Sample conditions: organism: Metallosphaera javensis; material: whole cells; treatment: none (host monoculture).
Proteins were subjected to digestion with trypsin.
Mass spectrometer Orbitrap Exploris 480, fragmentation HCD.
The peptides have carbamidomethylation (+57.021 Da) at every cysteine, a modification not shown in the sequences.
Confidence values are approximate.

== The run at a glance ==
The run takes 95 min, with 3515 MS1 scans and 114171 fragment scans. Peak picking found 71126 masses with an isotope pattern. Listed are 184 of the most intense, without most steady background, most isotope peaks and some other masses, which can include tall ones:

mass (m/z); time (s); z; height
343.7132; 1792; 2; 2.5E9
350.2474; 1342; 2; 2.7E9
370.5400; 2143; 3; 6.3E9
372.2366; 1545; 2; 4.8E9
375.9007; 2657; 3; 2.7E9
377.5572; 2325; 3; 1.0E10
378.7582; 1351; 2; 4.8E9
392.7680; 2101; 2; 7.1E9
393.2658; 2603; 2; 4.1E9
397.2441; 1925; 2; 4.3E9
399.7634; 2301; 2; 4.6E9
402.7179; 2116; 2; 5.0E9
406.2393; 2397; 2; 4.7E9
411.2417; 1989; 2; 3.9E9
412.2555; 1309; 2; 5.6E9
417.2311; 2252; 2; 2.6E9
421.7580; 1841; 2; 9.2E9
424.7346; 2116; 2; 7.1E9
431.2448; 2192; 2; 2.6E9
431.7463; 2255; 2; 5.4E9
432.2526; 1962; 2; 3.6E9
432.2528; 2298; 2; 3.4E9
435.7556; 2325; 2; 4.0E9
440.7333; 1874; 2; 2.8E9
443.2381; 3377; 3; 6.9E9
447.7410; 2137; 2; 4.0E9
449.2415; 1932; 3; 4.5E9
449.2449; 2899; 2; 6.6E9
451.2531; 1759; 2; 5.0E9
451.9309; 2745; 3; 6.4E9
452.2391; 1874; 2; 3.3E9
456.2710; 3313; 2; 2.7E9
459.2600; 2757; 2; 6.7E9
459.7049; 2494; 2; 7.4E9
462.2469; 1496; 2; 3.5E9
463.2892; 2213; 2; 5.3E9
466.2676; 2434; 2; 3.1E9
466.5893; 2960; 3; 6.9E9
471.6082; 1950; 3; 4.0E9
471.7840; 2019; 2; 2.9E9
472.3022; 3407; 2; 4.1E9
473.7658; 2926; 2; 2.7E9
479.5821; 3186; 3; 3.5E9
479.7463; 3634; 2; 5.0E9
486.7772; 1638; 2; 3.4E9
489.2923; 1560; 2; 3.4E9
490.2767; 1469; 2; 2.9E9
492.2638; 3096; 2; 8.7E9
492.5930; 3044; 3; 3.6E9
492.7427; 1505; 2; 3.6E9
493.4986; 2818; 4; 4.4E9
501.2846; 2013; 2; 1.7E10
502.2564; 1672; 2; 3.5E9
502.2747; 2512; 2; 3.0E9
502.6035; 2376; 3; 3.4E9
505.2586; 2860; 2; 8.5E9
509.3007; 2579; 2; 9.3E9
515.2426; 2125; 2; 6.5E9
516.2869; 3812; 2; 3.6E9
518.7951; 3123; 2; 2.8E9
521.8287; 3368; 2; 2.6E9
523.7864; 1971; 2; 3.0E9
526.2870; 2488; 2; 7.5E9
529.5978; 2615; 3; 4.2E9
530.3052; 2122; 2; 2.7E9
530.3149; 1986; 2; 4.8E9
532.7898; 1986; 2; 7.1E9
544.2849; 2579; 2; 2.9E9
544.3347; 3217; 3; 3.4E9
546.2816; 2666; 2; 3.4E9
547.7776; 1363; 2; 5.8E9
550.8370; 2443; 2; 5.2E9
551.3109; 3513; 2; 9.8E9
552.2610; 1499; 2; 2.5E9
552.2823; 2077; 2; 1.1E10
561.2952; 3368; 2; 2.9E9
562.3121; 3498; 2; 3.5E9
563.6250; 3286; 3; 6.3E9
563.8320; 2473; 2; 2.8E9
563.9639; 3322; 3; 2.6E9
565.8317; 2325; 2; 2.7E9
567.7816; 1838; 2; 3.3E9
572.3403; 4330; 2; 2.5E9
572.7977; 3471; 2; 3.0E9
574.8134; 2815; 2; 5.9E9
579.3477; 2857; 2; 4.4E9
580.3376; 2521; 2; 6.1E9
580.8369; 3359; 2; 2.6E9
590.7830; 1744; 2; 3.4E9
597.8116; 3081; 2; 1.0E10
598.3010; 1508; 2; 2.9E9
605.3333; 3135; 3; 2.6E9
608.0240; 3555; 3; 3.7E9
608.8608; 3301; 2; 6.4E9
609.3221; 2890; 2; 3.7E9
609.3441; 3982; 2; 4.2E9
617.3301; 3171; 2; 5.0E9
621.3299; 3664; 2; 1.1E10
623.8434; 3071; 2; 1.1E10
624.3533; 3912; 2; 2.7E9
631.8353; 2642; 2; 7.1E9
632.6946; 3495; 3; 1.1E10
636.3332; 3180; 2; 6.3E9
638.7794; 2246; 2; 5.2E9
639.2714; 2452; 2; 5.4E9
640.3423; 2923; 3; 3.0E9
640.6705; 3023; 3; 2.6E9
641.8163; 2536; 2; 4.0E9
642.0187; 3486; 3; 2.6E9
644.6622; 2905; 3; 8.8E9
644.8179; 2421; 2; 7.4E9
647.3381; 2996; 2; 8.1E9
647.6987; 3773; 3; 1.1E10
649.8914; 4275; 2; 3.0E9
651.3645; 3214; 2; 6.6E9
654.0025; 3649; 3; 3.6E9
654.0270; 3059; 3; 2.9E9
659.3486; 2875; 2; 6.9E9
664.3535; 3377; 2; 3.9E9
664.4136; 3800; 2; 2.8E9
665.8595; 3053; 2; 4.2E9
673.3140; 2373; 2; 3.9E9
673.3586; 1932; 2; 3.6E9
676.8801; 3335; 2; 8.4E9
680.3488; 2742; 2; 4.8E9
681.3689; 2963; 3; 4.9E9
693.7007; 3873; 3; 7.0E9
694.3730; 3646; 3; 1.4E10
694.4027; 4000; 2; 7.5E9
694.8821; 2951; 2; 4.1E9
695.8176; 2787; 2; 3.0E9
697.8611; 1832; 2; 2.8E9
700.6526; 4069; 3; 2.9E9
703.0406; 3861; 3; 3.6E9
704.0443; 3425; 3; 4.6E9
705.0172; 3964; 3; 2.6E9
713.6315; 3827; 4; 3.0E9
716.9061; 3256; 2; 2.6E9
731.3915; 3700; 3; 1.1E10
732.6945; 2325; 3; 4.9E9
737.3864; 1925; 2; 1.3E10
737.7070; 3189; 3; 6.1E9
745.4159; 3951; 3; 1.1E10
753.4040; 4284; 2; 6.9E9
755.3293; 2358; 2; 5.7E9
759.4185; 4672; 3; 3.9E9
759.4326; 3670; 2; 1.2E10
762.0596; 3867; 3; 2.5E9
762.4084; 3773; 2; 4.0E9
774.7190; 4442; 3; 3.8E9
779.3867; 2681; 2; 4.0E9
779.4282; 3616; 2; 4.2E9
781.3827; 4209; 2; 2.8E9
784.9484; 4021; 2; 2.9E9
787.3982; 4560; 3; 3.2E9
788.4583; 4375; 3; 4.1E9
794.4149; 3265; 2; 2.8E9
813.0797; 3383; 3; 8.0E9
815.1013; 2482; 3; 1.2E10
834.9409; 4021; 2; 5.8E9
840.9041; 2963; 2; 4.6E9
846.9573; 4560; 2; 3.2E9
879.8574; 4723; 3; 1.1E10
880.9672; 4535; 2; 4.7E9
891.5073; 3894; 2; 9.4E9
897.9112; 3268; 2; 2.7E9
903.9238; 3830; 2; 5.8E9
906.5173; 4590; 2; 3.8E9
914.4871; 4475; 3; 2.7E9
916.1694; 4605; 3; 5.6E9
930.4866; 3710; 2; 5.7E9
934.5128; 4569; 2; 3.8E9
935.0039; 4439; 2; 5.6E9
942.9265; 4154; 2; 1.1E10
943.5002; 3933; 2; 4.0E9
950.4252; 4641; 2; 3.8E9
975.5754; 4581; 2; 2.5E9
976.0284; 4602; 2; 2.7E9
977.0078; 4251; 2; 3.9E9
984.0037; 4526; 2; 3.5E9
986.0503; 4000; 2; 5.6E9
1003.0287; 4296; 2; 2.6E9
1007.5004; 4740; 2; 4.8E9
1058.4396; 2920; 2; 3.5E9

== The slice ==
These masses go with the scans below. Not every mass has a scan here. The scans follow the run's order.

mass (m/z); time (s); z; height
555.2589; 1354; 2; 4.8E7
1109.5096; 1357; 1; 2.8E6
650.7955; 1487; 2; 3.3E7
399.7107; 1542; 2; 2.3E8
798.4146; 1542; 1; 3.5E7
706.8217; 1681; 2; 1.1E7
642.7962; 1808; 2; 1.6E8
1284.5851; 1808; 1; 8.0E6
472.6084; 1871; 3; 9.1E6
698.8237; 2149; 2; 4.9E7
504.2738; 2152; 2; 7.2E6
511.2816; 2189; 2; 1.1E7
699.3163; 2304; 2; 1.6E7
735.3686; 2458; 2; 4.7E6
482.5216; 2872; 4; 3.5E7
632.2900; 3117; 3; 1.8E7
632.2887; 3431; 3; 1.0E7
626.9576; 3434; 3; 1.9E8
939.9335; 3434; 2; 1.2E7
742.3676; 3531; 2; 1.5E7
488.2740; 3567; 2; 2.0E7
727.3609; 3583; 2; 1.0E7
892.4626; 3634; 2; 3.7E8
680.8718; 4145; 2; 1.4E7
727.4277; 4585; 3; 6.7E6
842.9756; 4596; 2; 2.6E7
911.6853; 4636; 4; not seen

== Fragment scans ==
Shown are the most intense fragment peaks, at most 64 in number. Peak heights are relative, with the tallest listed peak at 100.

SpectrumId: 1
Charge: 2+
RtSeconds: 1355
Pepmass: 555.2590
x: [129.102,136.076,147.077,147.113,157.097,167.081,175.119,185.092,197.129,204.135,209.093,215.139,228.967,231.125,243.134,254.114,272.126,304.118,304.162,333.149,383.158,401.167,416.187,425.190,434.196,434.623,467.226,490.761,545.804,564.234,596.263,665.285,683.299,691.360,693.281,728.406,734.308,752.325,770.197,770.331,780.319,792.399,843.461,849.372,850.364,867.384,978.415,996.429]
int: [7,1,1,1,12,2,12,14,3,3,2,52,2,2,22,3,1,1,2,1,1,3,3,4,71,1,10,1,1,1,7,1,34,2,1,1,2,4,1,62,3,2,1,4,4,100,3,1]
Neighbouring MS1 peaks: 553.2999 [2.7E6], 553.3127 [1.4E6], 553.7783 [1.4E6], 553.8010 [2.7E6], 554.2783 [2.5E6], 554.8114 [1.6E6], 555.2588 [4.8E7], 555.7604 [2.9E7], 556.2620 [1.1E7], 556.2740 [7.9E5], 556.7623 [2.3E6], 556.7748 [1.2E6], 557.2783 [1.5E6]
Candidate sequences:
1. LEPSSEYER - 99%
Peaks accounted for:
  175.119 y1
  304.162 y2
  467.226 y3
  596.263 y4
  683.299 y5
  770.331 y6
  867.384 y7
  434.196 y7++
  996.429 y8
  243.134 b2
  665.285 y5-H2O
  333.149 y5-H2O++
  752.325 y6-H2O
  849.372 y7-H2O
  850.364 y7-NH3
  425.190 y7-H2O++
  978.415 y8-H2O
  215.139 a2
  157.097 int(PS-CO)
  167.081 int(PS-H2O)
  185.092 int(PS)
  254.114 int(PSS-H2O)
  272.126 int(PSS)
  401.167 int(EPSS)
  564.234 int(PSSEY)
  136.076 imm(Y)

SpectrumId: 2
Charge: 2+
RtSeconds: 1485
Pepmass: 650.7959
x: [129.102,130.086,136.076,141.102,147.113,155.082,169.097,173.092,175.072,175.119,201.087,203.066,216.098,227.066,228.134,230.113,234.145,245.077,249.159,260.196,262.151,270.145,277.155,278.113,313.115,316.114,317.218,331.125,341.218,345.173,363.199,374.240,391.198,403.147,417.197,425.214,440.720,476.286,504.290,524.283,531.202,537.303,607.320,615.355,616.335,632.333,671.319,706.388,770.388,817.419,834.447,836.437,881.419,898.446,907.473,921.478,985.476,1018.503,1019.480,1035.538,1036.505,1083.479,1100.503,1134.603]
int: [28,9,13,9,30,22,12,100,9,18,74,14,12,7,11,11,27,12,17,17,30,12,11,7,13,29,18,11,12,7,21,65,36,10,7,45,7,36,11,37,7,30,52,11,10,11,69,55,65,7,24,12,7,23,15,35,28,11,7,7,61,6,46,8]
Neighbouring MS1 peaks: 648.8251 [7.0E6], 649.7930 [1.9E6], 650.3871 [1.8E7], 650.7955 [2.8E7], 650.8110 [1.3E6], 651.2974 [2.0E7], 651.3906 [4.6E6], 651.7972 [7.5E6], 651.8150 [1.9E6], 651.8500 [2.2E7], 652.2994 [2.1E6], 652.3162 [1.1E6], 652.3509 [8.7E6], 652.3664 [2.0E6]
Candidate sequences:
1. AEDSQVM(ox)VYSR - 99%
Peaks accounted for:
  175.119 y1
  262.151 y2
  425.214 y3
  524.283 y4
  671.319 y5
  770.388 y6
  898.446 y7
  985.476 y8
  1100.503 y9
  201.087 b2
  316.114 b3
  403.147 b4
  531.202 b5
  607.320 y5-CH4SO
  706.388 y6-CH4SO
  834.447 y7-CH4SO
  881.419 y7-NH3
  440.720 y7-H2O++
  921.478 y8-CH4SO
  1036.505 y9-CH4SO
  1083.479 y9-NH3
  173.092 a2
  175.072 int(DS-CO)
  203.066 int(DS)
  216.098 int(SQ)
  227.066 int(ED-H2O)
  228.134 int(QV)
  245.077 int(ED)
  313.115 int(DSQ-H2O)
  331.125 int(DSQ)
  136.076 imm(Y)

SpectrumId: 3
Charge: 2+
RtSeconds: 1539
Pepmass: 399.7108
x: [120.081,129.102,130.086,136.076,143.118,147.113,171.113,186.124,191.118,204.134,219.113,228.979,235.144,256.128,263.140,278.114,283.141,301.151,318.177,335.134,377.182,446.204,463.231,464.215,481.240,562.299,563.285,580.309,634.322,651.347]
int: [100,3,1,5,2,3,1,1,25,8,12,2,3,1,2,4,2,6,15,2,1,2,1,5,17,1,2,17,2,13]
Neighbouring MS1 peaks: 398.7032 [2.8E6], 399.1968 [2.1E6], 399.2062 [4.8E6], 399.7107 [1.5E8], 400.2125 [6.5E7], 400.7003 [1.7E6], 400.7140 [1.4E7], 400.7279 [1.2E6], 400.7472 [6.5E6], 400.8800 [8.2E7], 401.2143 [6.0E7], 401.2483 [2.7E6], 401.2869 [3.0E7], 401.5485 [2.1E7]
Candidate sequences:
1. FAVYNGK - 99%
Peaks accounted for:
  147.113 y1
  204.134 y2
  580.309 y5
  651.347 y6
  219.113 b2
  318.177 b3
  481.240 b4
  129.102 y1-H2O
  130.086 y1-NH3
  186.124 y2-H2O
  301.151 y3-NH3
  464.215 y4-NH3
  563.285 y5-NH3
  634.322 y6-NH3
  463.231 b4-H2O
  191.118 a2
  143.118 int(AV-CO)
  171.113 int(AV)
  235.144 int(VY-CO)
  263.140 int(VY)
  278.114 int(YN)
  335.134 int(YNG)
  377.182 int(VYN)
  120.081 imm(F)
  136.076 imm(Y)

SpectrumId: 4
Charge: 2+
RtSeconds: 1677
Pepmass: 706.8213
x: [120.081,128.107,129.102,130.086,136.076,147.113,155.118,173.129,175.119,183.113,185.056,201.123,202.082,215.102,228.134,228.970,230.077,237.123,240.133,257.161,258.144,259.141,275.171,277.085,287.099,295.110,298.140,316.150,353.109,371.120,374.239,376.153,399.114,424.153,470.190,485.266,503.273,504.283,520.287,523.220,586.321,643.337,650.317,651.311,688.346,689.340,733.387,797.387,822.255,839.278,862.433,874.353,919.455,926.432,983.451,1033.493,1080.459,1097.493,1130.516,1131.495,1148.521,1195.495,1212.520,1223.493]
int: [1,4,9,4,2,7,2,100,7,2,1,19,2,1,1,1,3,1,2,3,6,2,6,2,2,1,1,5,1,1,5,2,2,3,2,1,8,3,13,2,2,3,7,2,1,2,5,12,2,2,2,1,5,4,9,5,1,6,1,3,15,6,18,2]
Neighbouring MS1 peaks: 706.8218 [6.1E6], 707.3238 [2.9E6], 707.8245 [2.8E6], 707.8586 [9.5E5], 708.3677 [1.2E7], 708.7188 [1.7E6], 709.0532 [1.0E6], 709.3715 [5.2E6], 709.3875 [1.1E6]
Candidate sequences:
1. TVDNGEFM(ox)EVQK - 99%
Peaks accounted for:
  147.113 y1
  275.171 y2
  374.239 y3
  650.317 y5
  797.387 y6
  926.432 y7
  983.451 y8
  1097.493 y9
  1212.520 y10
  201.123 b2
  316.150 b3
  129.102 y1-H2O
  130.086 y1-NH3
  257.161 y2-H2O
  258.144 y2-NH3
  586.321 y5-CH4SO
  733.387 y6-CH4SO
  862.433 y7-CH4SO
  919.455 y8-CH4SO
  1033.493 y9-CH4SO
  1080.459 y9-NH3
  1148.521 y10-CH4SO
  1195.495 y10-NH3
  183.113 b2-H2O
  298.140 b3-H2O
  470.190 b5-NH3
  173.129 a2
  202.082 int(DN-CO)
  215.102 int(VD)
  228.134 int(VQ)
  230.077 int(DN)
  277.085 int(M(ox)E)
  287.099 int(DNG)
  295.110 int(FM(ox))
  376.153 int(M(ox)EV)
  424.153 int(EFM(ox))
  523.220 int(FM(ox)EV)
  120.081 imm(F)

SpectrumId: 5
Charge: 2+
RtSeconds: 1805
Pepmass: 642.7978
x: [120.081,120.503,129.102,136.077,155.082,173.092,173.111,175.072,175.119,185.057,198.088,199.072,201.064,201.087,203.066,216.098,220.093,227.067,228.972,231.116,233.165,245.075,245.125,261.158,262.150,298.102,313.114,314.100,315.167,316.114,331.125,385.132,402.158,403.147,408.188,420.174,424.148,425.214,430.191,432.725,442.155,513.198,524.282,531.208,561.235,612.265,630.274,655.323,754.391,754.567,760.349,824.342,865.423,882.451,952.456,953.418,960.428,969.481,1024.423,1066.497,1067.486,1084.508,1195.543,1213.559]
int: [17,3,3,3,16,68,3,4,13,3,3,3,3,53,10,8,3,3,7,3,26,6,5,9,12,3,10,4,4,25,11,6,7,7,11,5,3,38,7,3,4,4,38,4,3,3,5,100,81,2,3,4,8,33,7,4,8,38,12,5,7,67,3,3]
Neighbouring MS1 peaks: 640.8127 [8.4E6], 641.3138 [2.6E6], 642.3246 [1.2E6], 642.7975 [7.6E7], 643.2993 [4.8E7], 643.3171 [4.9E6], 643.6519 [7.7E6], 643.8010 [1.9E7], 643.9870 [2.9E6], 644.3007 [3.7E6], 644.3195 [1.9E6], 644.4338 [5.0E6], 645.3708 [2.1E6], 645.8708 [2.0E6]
Against scan 2, the neutral mass is about 16.00 Da lighter. Shared peaks include that scan's b2, b3, b4, b5, y1, y2, y3 and y4. Moved by the same mass: scan 2's y5 to 655.323, y6 to 754.391, y7 to 882.451, y8 to 969.481, y9 to 1084.508.
Candidate sequences:
1. AEDSQVMVYSR - 99%
Peaks accounted for:
  175.119 y1
  262.150 y2
  425.214 y3
  524.282 y4
  655.323 y5
  754.391 y6
  882.451 y7
  969.481 y8
  1084.508 y9
  1213.559 y10
  201.087 b2
  316.114 b3
  403.147 b4
  531.208 b5
  630.274 b6
  245.125 y2-NH3
  408.188 y3-NH3
  865.423 y7-NH3
  432.725 y7-H2O++
  952.456 y8-NH3
  1066.497 y9-H2O
  1067.486 y9-NH3
  1195.543 y10-H2O
  298.102 b3-H2O
  385.132 b4-H2O
  513.198 b5-H2O
  612.265 b6-H2O
  173.092 a2
  175.072 int(DS-CO)
  185.057 int(DS-H2O)
  198.088 int(SQ-H2O)
  203.066 int(DS)
  216.098 int(SQ)
  227.067 int(ED-H2O)
  231.116 int(VM)
  245.075 int(ED)
  313.114 int(DSQ-H2O)
  315.167 int(SQV)
  331.125 int(DSQ)
  430.191 int(DSQV)
  136.077 imm(Y)

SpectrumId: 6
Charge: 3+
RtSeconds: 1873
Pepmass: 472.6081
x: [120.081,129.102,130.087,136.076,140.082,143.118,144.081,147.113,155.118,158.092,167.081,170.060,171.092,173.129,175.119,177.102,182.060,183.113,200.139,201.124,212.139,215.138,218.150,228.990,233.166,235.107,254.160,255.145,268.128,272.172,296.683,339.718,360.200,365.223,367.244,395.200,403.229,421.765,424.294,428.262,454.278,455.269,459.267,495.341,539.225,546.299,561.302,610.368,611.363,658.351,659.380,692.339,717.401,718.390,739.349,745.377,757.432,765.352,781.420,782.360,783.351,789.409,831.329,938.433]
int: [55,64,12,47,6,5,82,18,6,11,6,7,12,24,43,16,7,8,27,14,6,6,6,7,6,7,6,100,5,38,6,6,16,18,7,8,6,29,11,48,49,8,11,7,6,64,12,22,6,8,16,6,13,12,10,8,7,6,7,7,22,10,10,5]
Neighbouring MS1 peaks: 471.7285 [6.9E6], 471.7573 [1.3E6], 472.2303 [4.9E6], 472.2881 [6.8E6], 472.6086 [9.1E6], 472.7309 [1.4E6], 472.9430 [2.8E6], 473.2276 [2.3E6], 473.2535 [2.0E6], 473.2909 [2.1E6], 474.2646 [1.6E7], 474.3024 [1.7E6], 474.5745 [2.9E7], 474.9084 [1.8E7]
Candidate sequences:
1. RPLKDFLSVQGR - 99%
Peaks accounted for:
  175.119 y1
  360.200 y3
  459.267 y4
  546.299 y5
  659.380 y6
  254.160 b2
  367.244 b3
  495.341 b4
  610.368 b5
  757.432 b6
  158.092 y1-NH3
  296.683 b5-H2O++
  120.081 imm(F)

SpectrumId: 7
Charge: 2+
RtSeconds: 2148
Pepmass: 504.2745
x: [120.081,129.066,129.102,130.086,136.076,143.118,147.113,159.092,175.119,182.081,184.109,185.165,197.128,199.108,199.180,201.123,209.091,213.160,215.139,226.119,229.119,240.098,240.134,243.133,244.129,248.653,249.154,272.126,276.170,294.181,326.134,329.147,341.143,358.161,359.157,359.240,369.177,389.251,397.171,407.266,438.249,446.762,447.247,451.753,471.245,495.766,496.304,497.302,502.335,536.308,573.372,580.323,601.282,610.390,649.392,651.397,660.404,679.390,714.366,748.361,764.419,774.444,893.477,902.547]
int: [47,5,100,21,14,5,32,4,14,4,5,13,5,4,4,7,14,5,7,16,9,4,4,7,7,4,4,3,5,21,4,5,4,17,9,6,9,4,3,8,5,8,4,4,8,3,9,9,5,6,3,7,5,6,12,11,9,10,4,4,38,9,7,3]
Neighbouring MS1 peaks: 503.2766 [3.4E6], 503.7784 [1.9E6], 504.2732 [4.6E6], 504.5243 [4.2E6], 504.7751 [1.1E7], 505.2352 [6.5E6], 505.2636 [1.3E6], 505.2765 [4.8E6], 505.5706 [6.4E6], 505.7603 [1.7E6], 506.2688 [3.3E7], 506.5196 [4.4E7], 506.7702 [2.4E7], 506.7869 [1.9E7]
Candidate sequences:
1. DKDLELFK - 99%
Peaks accounted for:
  147.113 y1
  294.181 y2
  407.266 y3
  536.308 y4
  649.392 y5
  764.419 y6
  446.762 y7++
  244.129 b2
  359.157 b3
  601.282 b5
  714.366 b6
  129.102 y1-H2O
  130.086 y1-NH3
  276.170 y2-H2O
  438.249 y7-NH3++
  226.119 b2-H2O
  341.143 b3-H2O
  495.766 prec-NH3++
  358.161 int(DLE)
  471.245 int(DLEL)
  120.081 imm(F)

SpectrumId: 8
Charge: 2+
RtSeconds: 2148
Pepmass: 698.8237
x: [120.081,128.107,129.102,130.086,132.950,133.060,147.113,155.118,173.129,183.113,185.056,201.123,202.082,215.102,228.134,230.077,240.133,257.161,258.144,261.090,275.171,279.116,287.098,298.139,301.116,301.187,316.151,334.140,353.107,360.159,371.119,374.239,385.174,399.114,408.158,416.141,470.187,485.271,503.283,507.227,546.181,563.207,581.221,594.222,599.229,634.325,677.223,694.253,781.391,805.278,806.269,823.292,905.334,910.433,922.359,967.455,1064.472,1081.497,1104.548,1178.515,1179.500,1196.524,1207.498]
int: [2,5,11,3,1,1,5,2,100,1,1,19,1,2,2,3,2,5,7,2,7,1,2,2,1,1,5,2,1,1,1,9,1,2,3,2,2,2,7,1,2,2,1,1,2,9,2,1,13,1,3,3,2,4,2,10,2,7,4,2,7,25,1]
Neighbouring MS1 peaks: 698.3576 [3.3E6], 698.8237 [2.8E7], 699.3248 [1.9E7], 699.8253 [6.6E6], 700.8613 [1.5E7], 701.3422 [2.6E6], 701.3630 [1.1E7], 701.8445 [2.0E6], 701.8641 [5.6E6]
Against scan 4, this peptide measures about 16.00 Da lighter. Recurring here: that scan's b2, b3, y1, y2 and y3. Moved by the same mass: that scan's y5 to 634.325, y6 to 781.391, y7 to 910.433, y8 to 967.455, y9 to 1081.497.
Candidate sequences:
1. TVDNGEFMEVQK - 99%
Peaks accounted for:
  147.113 y1
  275.171 y2
  374.239 y3
  503.283 y4
  634.325 y5
  781.391 y6
  910.433 y7
  967.455 y8
  1081.497 y9
  1196.524 y10
  201.123 b2
  316.151 b3
  129.102 y1-H2O
  130.086 y1-NH3
  257.161 y2-H2O
  258.144 y2-NH3
  485.271 y4-H2O
  1064.472 y9-NH3
  1178.515 y10-H2O
  1179.500 y10-NH3
  183.113 b2-H2O
  298.139 b3-H2O
  470.187 b5-NH3
  599.229 b6-NH3
  173.129 a2
  202.082 int(DN-CO)
  215.102 int(VD)
  228.134 int(VQ)
  230.077 int(DN)
  261.090 int(ME)
  279.116 int(FM)
  287.098 int(DNG)
  301.116 int(NGE)
  334.140 int(GEF)
  360.159 int(MEV)
  408.158 int(EFM)
  416.141 int(DNGE)
  507.227 int(FMEV)
  120.081 imm(F)

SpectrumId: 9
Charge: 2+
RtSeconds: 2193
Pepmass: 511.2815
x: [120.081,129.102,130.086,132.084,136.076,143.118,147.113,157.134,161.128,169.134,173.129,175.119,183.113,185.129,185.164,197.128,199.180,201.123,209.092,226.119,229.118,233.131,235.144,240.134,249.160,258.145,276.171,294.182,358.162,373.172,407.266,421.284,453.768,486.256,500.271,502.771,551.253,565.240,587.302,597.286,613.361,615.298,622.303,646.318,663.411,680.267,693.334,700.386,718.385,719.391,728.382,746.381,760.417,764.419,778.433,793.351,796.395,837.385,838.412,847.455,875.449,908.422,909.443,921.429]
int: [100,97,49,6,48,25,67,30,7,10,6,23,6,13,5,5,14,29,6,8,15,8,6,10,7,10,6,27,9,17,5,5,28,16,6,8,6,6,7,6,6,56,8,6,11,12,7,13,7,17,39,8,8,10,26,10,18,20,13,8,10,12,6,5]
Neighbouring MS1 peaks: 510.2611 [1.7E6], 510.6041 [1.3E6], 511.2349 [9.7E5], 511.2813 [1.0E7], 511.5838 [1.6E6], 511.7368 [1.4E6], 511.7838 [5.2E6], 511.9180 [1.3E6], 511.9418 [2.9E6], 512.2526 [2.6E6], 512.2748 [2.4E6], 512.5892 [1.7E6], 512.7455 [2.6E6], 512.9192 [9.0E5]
Candidate sequences: no peptide assigned

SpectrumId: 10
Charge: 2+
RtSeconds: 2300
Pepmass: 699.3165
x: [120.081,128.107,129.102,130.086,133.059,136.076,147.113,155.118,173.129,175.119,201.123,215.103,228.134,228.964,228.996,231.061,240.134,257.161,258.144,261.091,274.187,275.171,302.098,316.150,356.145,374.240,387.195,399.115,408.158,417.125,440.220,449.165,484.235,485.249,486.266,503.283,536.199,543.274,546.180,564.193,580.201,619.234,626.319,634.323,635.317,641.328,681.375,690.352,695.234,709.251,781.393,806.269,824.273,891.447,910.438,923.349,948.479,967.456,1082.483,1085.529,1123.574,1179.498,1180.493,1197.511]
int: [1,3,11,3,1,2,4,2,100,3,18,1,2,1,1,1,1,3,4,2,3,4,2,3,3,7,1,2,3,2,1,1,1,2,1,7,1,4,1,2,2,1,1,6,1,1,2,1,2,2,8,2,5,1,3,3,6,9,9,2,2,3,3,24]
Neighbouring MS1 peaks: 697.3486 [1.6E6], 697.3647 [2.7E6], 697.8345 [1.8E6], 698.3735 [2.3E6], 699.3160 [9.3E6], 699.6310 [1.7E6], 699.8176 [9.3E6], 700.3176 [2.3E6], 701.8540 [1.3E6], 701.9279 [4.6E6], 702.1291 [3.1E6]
Compared with scan 8, the neutral mass is about 0.99 Da heavier. Recurring here: that scan's y1, y2, y3, y4, y5, y6, y7 and y8. Moved by the same mass: that scan's y9 to 1082.483, y10 to 1197.511.
Candidate sequences:
1. TVDN(deam)GEFMEVQK - 99%
Peaks accounted for:
  147.113 y1
  275.171 y2
  374.240 y3
  503.283 y4
  634.323 y5
  781.393 y6
  910.438 y7
  967.456 y8
  484.235 y8++
  1082.483 y9
  1197.511 y10
  201.123 b2
  316.150 b3
  129.102 y1-H2O
  130.086 y1-NH3
  257.161 y2-H2O
  258.144 y2-NH3
  1179.498 y10-H2O
  1180.493 y10-NH3
  173.129 a2
  215.103 int(VD)
  228.134 int(VQ)
  231.061 int(DN(deam))
  261.091 int(ME)
  302.098 int(N(deam)GE)
  408.158 int(EFM)
  417.125 int(DN(deam)GE)
  449.165 int(N(deam)GEF)
  120.081 imm(F)

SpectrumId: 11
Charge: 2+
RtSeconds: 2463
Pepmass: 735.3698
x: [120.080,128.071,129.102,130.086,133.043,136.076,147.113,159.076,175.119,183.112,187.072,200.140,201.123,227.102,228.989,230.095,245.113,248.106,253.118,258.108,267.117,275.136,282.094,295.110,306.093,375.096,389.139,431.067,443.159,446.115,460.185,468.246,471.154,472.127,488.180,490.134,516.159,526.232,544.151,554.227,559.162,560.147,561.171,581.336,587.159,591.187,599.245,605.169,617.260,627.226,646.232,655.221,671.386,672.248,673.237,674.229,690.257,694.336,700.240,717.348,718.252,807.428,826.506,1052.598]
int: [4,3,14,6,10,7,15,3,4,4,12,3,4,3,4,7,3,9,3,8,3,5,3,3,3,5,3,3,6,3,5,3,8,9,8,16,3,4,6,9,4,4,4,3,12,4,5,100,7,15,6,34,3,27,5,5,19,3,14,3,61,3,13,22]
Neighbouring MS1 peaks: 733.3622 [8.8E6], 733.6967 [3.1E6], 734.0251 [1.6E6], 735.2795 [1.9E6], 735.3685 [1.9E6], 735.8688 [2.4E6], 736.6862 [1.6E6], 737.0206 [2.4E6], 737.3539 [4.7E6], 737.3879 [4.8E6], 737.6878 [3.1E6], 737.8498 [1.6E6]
Candidate sequences:
1. GEACPEPQIEIVK - 90%
Peaks accounted for:
  147.113 y1
  826.506 y7
  1052.598 y9
  187.072 b2
  258.108 b3
  129.102 y1-H2O
  130.086 y1-NH3
  159.076 a2
  133.043 imm(C(cam))

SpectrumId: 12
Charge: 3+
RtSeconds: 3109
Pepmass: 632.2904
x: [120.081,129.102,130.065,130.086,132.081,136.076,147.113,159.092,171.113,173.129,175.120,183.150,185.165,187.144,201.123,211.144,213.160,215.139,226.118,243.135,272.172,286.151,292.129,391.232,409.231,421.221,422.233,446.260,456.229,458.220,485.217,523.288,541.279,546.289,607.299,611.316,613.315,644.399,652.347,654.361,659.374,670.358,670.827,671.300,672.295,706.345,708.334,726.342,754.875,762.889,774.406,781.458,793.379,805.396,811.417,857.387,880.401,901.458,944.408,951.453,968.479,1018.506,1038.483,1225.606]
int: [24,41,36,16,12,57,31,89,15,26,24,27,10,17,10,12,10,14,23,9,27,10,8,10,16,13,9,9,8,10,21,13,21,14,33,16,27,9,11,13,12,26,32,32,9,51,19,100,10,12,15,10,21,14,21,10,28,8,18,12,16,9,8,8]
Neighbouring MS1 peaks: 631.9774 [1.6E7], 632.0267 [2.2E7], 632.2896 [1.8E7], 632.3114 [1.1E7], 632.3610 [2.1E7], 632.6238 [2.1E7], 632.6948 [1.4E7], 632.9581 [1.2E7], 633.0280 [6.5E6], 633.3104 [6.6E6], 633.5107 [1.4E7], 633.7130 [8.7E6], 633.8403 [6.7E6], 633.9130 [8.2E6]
Candidate sequences:
1. ERIPDDPQSWWYM(ox)R - 99%
Peaks accounted for:
  175.120 y1
  485.217 y3
  671.300 y4
  944.408 y6
  286.151 b2
  611.316 b5
  726.342 b6
  951.453 b8
  1038.483 b9
  421.221 y3-CH4SO
  607.299 y4-CH4SO
  793.379 y5-CH4SO
  708.334 b6-H2O
  136.076 imm(Y)
  159.092 imm(W)

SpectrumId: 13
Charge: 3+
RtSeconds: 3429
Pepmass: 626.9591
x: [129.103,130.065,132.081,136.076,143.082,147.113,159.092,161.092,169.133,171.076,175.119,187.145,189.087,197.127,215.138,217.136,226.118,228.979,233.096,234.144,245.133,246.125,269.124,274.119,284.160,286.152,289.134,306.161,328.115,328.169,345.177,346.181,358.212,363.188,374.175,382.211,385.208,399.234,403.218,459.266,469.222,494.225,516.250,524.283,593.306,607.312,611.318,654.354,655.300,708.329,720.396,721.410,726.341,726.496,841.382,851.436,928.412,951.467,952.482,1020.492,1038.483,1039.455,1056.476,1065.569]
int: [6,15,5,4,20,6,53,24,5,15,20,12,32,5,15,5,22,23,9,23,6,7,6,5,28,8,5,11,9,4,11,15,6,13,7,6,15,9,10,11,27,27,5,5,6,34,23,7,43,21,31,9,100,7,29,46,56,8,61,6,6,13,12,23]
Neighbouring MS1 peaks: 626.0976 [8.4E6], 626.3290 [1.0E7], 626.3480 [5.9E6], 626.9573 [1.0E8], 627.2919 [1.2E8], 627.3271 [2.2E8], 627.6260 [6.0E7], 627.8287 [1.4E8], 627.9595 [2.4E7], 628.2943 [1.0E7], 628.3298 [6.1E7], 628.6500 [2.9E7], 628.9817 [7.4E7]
Compared with scan 12, this peptide measures about 15.99 Da lighter. Shared peaks include scan 12's b2, b5, b6, b8, b9 and y1. Shifted by that mass: that scan's y3 to 469.222, y4 to 655.300, y6 to 928.412.
Candidate sequences:
1. ERIPDDPQSWWYMR - 99%
Peaks accounted for:
  175.119 y1
  306.161 y2
  469.222 y3
  655.300 y4
  841.382 y5
  928.412 y6
  1056.476 y7
  286.152 b2
  399.234 b3
  611.318 b5
  726.341 b6
  951.467 b8
  1038.483 b9
  289.134 y2-NH3
  1039.455 y7-NH3
  269.124 b2-NH3
  382.211 b3-NH3
  593.306 b5-H2O
  708.329 b6-H2O
  1020.492 b9-H2O
  226.118 int(PQ)
  246.125 int(SW-CO)
  274.119 int(SW)
  328.115 int(PDD)
  136.076 imm(Y)
  159.092 imm(W)
Probably mixed in: STLTMIIMESK (2+), giving y1 147.113, b2 189.087, y2 234.144, y3 363.188, b4 403.218, y4 494.225, y5 607.312, y6 720.396, y7 851.436, y8 952.482, y9 1065.569

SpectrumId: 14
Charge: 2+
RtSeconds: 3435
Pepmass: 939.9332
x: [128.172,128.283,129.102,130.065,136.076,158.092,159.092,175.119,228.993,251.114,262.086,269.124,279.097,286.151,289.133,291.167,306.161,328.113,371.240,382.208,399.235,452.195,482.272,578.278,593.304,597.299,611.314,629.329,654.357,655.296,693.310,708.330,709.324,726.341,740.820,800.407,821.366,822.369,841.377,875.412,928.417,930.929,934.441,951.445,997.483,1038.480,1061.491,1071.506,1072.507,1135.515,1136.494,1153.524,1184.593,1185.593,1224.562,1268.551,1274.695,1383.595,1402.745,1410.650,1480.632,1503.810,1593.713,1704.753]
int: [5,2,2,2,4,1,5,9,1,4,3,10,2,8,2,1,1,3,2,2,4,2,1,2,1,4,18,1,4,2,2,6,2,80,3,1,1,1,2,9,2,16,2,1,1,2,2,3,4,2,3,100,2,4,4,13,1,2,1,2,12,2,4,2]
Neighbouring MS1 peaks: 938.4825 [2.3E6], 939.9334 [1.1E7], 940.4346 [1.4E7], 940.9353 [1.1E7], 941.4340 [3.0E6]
The same neutral mass as scan 13, in a different charge state and at about the same time. The peaks in common include scan 13's b6, b8, b9, y1, y2, y4, y5 and y6.
Candidate sequences:
1. ERIPDDPQSWWYMR - 99%
Peaks accounted for:
  175.119 y1
  306.161 y2
  655.296 y4
  841.377 y5
  928.417 y6
  1153.524 y8
  1268.551 y9
  1480.632 y11
  740.820 y11++
  1593.713 y12
  875.412 y13++
  286.151 b2
  399.235 b3
  611.314 b5
  726.341 b6
  951.445 b8
  1038.480 b9
  1224.562 b10
  1410.650 b11
  1704.753 b13
  158.092 y1-NH3
  289.133 y2-NH3
  452.195 y3-NH3
  1135.515 y8-H2O
  1136.494 y8-NH3
  269.124 b2-NH3
  382.208 b3-NH3
  593.304 b5-H2O
  708.330 b6-H2O
  371.240 a3
  930.929 prec-H2O++
  328.113 int(PDD)
  482.272 int(RIPD)
  136.076 imm(Y)
  159.092 imm(W)

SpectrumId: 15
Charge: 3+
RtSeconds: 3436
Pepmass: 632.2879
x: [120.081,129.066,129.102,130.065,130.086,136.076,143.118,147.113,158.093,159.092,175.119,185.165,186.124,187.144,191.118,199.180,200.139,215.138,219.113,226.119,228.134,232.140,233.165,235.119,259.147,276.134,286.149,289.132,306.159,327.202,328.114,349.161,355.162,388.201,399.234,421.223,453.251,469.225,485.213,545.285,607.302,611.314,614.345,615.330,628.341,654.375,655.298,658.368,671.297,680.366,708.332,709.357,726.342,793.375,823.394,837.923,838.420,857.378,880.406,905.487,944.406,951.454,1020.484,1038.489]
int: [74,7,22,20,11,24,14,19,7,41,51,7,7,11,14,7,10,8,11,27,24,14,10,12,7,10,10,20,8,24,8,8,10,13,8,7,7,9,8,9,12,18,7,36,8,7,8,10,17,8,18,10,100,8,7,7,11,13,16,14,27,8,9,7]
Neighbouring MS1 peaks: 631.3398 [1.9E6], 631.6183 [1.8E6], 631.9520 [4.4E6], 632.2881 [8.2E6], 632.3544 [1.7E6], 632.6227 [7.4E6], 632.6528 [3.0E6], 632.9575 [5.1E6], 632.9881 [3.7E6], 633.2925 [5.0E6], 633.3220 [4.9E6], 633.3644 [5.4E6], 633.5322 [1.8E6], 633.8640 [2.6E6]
The same precursor as scan 12, but 5 min later. The peaks in common include scan 12's b5, b6, b8, b9, y1, y3, y4 and y6.
Candidate sequences:
1. ERIPDDPQSWWYM(ox)R - 85%
2. ERIPDDPQSWW(ox)YMR - 10%
The site of the modification is ambiguous.
Fragments explained for the first candidate:
  175.119 y1
  485.213 y3
  671.297 y4
  857.378 y5
  944.406 y6
  286.149 b2
  399.234 b3
  611.314 b5
  306.159 b5++
  726.342 b6
  823.394 b7
  951.454 b8
  1038.489 b9
  158.093 y1-NH3
  607.302 y4-CH4SO
  793.375 y5-CH4SO
  880.406 y6-CH4SO
  191.118 b3-H2O++
  708.332 b6-H2O
  355.162 b6-NH3++
  1020.484 b9-H2O
  226.119 int(PQ)
  328.114 int(PDD)
  136.076 imm(Y)
  159.092 imm(W)

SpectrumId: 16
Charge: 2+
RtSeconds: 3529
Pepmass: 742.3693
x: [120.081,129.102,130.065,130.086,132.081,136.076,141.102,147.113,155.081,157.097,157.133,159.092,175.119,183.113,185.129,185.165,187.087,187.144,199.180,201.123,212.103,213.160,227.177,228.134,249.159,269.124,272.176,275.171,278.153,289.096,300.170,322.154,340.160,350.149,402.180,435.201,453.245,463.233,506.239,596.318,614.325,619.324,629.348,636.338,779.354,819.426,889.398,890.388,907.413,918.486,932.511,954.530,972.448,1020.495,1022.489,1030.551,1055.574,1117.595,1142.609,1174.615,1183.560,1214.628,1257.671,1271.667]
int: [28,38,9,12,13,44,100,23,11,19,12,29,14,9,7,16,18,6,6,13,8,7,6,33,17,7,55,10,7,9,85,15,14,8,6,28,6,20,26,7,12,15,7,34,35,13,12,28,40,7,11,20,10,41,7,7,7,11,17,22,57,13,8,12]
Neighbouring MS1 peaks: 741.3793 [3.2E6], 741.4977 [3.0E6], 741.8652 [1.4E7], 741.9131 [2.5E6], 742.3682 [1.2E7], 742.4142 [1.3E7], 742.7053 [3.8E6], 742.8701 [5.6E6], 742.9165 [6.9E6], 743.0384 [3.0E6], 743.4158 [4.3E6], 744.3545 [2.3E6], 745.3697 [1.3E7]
Candidate sequences:
1. IWYIQCLACGAK with an M+1 precursor - 99%
Peaks accounted for:
  147.113 y1
  275.171 y3
  435.201 y4
  506.239 y5
  619.324 y6
  779.354 y7
  907.413 y8
  1020.495 y9
  1183.560 y10
  300.170 b2
  463.233 b3
  129.102 y1-H2O
  130.086 y1-NH3
  201.123 y2-NH3
  890.388 y8-NH3
  272.176 a2
  157.133 int(LA-CO)
  185.129 int(LA)
  289.096 int(QC)
  322.154 int(WY-CO)
  350.149 int(WY)
  402.180 int(IQC)
  136.076 imm(Y)
  159.092 imm(W)

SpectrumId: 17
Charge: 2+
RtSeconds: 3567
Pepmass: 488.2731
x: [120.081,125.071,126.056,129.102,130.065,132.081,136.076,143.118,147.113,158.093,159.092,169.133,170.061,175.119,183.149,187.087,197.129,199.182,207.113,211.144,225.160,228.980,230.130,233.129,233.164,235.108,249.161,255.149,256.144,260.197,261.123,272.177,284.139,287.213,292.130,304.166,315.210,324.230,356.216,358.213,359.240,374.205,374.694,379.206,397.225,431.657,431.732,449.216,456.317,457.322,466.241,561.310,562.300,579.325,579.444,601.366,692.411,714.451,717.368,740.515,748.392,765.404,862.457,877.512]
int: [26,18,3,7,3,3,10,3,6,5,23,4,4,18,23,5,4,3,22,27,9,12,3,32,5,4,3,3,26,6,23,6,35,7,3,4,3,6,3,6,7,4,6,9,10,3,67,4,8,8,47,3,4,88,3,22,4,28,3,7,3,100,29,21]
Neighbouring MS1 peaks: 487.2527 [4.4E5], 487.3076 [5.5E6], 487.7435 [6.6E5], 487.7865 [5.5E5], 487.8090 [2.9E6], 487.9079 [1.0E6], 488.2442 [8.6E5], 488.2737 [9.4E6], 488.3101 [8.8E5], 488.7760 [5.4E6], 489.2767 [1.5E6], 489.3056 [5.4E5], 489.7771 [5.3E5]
Candidate sequences:
1. LPWLSGFR - 99%
Peaks accounted for:
  175.119 y1
  379.206 y3
  466.241 y4
  579.325 y5
  765.404 y6
  862.457 y7
  431.732 y7++
  211.144 b2
  397.225 b3
  158.093 y1-NH3
  449.216 y4-NH3
  561.310 y5-H2O
  562.300 y5-NH3
  374.694 y6-NH3++
  183.149 a2
  256.144 int(PW-CO)
  284.139 int(PW)
  292.130 int(SGF)
  120.081 imm(F)
  159.092 imm(W)

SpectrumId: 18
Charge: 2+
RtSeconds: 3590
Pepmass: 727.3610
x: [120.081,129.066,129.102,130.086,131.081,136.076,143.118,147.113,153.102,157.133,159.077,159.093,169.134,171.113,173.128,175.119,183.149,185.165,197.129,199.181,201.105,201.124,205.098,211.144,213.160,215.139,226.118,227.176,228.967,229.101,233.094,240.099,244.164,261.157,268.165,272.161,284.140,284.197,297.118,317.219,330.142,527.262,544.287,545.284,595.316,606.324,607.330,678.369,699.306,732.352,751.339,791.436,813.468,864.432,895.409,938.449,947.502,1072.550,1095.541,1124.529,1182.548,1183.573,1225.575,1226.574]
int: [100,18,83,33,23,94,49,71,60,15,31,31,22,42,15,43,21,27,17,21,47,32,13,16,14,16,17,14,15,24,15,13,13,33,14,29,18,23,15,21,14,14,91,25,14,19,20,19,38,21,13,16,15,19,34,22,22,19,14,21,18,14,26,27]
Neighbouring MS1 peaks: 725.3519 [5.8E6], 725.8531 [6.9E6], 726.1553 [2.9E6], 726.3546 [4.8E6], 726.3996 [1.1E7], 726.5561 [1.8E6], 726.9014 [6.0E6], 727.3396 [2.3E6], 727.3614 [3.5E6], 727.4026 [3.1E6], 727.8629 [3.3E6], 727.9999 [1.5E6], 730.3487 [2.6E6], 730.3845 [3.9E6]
Candidate sequences:
1. SALSSIYGMPWNK - 99%
Peaks accounted for:
  147.113 y1
  261.157 y2
  544.287 y4
  732.352 y6
  895.409 y7
  1095.541 y9
  159.077 b2
  272.161 b3
  129.102 y1-H2O
  130.086 y1-NH3
  527.262 y4-NH3
  131.081 a2
  244.164 a3
  136.076 imm(Y)
  159.093 imm(W)

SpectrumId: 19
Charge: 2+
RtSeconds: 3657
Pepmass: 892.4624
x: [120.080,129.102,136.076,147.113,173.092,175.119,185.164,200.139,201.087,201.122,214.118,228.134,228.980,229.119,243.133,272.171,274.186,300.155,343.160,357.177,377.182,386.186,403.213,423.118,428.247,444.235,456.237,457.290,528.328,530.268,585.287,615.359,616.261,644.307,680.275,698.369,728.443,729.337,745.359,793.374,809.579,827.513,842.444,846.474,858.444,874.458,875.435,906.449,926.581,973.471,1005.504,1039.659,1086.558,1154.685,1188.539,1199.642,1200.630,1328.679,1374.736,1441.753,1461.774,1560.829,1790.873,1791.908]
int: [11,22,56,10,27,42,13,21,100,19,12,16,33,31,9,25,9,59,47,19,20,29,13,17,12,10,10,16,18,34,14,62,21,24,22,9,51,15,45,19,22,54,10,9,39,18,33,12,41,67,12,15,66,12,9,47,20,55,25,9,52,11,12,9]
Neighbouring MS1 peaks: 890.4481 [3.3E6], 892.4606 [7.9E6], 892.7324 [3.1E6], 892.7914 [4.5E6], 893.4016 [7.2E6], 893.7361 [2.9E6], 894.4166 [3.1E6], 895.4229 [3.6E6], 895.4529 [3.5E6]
Candidate sequences:
1. VENIELLDITNPSGNR - 99%
Peaks accounted for:
  175.119 y1
  530.268 y5
  644.307 y6
  745.359 y7
  858.444 y8
  973.471 y9
  1086.558 y10
  1199.642 y11
  1328.679 y12
  1441.753 y13
  229.119 b2
  343.160 b3
  585.287 b5
  698.369 b6
  201.122 a2
  357.177 int(ENI)

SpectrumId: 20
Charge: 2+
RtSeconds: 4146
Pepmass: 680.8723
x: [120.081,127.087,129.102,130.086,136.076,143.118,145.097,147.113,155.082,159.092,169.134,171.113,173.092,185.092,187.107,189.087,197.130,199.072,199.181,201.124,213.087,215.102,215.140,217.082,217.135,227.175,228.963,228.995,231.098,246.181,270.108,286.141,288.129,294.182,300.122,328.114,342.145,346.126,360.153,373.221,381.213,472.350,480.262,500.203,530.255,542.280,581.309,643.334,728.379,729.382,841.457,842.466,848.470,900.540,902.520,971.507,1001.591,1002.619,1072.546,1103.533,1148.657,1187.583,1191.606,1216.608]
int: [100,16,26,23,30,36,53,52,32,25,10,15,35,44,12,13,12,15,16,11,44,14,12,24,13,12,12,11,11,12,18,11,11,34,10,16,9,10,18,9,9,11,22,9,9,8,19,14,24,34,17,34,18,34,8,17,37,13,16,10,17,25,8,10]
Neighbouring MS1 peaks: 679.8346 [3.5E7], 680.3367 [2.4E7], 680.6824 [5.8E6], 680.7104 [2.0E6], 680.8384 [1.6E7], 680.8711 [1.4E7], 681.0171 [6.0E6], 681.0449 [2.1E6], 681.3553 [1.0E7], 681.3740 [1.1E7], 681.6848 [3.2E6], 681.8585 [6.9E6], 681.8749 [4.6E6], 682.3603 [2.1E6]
Candidate sequences:
1. DPFTGEEILLVK - 99%
Peaks accounted for:
  147.113 y1
  246.181 y2
  472.350 y4
  900.540 y8
  1001.591 y9
  1148.657 y10
  213.087 b2
  360.153 b3
  129.102 y1-H2O
  130.086 y1-NH3
  342.145 b3-H2O
  185.092 a2
  120.081 imm(F)

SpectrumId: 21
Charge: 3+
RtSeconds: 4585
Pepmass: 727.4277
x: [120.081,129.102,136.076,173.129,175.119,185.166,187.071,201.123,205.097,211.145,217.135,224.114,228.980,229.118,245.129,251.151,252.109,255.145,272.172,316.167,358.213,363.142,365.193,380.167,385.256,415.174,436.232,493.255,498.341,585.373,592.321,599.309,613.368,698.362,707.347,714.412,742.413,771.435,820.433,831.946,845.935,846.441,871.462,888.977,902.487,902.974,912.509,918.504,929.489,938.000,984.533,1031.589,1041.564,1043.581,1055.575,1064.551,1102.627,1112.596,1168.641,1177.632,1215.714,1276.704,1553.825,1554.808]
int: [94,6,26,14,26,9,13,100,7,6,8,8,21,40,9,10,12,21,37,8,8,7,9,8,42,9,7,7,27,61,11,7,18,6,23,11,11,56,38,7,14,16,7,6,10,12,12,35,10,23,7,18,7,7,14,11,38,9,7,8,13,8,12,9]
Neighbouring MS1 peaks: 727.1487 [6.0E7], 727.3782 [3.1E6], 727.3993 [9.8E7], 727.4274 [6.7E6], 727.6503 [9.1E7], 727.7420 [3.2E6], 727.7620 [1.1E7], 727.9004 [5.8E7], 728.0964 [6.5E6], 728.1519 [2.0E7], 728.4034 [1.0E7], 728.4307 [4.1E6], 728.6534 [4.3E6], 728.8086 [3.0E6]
Candidate sequences:
1. KVIPILQYLAEGIEPIVER - 90%
Peaks accounted for:
  175.119 y1
  613.368 y5
  742.413 y6
  912.509 y8
  1041.564 y9
  1112.596 y10
  211.145 b2-NH3
  136.076 imm(Y)

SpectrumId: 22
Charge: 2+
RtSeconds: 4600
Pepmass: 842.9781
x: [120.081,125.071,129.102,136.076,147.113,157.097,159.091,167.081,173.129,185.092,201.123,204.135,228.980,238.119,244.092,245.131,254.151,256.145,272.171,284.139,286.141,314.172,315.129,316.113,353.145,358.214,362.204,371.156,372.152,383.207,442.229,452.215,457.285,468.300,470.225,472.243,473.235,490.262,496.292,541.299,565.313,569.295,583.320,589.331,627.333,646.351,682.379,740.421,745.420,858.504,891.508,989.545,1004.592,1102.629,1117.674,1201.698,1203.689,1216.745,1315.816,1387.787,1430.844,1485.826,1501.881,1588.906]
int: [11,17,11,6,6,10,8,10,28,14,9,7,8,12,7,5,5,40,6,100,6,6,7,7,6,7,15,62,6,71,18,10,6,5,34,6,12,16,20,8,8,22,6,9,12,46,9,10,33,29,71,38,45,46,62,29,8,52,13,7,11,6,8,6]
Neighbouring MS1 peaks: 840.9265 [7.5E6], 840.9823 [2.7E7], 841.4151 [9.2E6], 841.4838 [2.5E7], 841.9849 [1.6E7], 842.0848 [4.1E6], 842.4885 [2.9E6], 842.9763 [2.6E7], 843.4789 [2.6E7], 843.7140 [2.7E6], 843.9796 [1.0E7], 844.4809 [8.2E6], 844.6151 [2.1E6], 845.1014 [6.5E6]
Candidate sequences:
1. SIPWVIMLVGVQGTGK - 99%
Peaks accounted for:
  147.113 y1
  204.135 y2
  362.204 y4
  490.262 y5
  589.331 y6
  646.351 y7
  745.420 y8
  858.504 y9
  989.545 y10
  1102.629 y11
  1201.698 y12
  1387.787 y13
  201.123 b2
  583.320 b5
  129.102 y1-H2O
  473.235 y5-NH3
  565.313 b5-H2O
  173.129 a2
  358.214 int(IML)
  383.207 int(PWV)
  457.285 int(VIML)
  496.292 int(IPWV)
  627.333 int(PWVIM)
  740.421 int(PWVIML)
  159.091 imm(W)

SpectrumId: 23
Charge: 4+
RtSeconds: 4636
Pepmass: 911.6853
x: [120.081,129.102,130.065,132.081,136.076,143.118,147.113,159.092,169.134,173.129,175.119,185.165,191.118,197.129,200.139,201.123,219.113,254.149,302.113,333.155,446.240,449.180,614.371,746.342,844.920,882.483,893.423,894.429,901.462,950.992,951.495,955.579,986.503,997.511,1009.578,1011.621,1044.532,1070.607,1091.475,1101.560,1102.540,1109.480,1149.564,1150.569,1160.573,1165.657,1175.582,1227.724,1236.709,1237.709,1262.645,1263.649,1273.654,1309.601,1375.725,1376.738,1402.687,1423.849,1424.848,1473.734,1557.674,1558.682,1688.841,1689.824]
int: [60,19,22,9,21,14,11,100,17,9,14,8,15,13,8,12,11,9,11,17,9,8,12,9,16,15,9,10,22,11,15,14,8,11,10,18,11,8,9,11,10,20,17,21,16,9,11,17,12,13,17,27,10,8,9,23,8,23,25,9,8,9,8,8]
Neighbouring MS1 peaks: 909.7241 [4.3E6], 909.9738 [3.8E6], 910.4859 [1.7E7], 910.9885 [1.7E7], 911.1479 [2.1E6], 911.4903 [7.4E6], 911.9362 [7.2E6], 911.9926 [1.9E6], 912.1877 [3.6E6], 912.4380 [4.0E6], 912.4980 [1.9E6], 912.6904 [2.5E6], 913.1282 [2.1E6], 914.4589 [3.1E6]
Candidate sequences:
1. EK(me)WSSNFSEWFDWVISQAEIYDYGRYPVK - 65%
2. E(me)KWSSNFSEWFDWVISQAEIYDYGRYPVK - 20%
The site of the modification is ambiguous.
Fragments explained for the first candidate:
  147.113 y1
  882.483 y7
  997.511 y8
  1160.573 y9
  1273.654 y10
  1402.687 y11
  1473.734 y12
  1688.841 y14
  844.920 y14++
  901.462 y15++
  950.992 y16++
  1101.560 y18++
  746.342 b6
  893.423 b7
  1109.480 b9
  1557.674 b12
  129.102 y1-H2O
  254.149 b2-H2O
  1091.475 b9-H2O
  169.134 int(PV-CO)
  173.129 int(IS-CO)
  197.129 int(PV)
  201.123 int(IS)
  302.113 int(DW)
  449.180 int(WFD)
  120.081 imm(F)
  136.076 imm(Y)
  159.092 imm(W)
  894.429 b7 isotope
  951.495 y16++ isotope
  1558.682 b12 isotope

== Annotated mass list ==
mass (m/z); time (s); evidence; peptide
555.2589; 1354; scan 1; LEPSSEYER
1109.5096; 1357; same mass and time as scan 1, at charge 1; LEPSSEYER
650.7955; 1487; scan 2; AEDSQVM(ox)VYSR
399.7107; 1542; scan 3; FAVYNGK
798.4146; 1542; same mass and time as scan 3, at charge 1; FAVYNGK
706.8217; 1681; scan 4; TVDNGEFM(ox)EVQK
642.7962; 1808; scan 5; AEDSQVMVYSR
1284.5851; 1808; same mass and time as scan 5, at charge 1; AEDSQVMVYSR
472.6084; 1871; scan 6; RPLKDFLSVQGR
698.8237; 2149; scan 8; TVDNGEFMEVQK
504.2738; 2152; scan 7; DKDLELFK
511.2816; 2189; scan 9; unknown
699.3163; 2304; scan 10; TVDN(deam)GEFMEVQK
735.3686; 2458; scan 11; GEACPEPQIEIVK
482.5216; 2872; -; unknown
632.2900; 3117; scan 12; ERIPDDPQSWWYM(ox)R
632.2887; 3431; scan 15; ERIPDDPQSWWYM(ox)R (site uncertain)
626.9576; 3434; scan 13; ERIPDDPQSWWYMR
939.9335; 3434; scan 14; ERIPDDPQSWWYMR
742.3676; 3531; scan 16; IWYIQCLACGAK with an M+1 precursor
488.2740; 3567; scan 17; LPWLSGFR
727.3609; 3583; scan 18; SALSSIYGMPWNK
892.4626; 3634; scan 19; VENIELLDITNPSGNR
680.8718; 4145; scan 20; DPFTGEEILLVK
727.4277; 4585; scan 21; KVIPILQYLAEGIEPIVER
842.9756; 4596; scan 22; SIPWVIMLVGVQGTGK
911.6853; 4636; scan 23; EK(me)WSSNFSEWFDWVISQAEIYDYGRYPVK (site uncertain)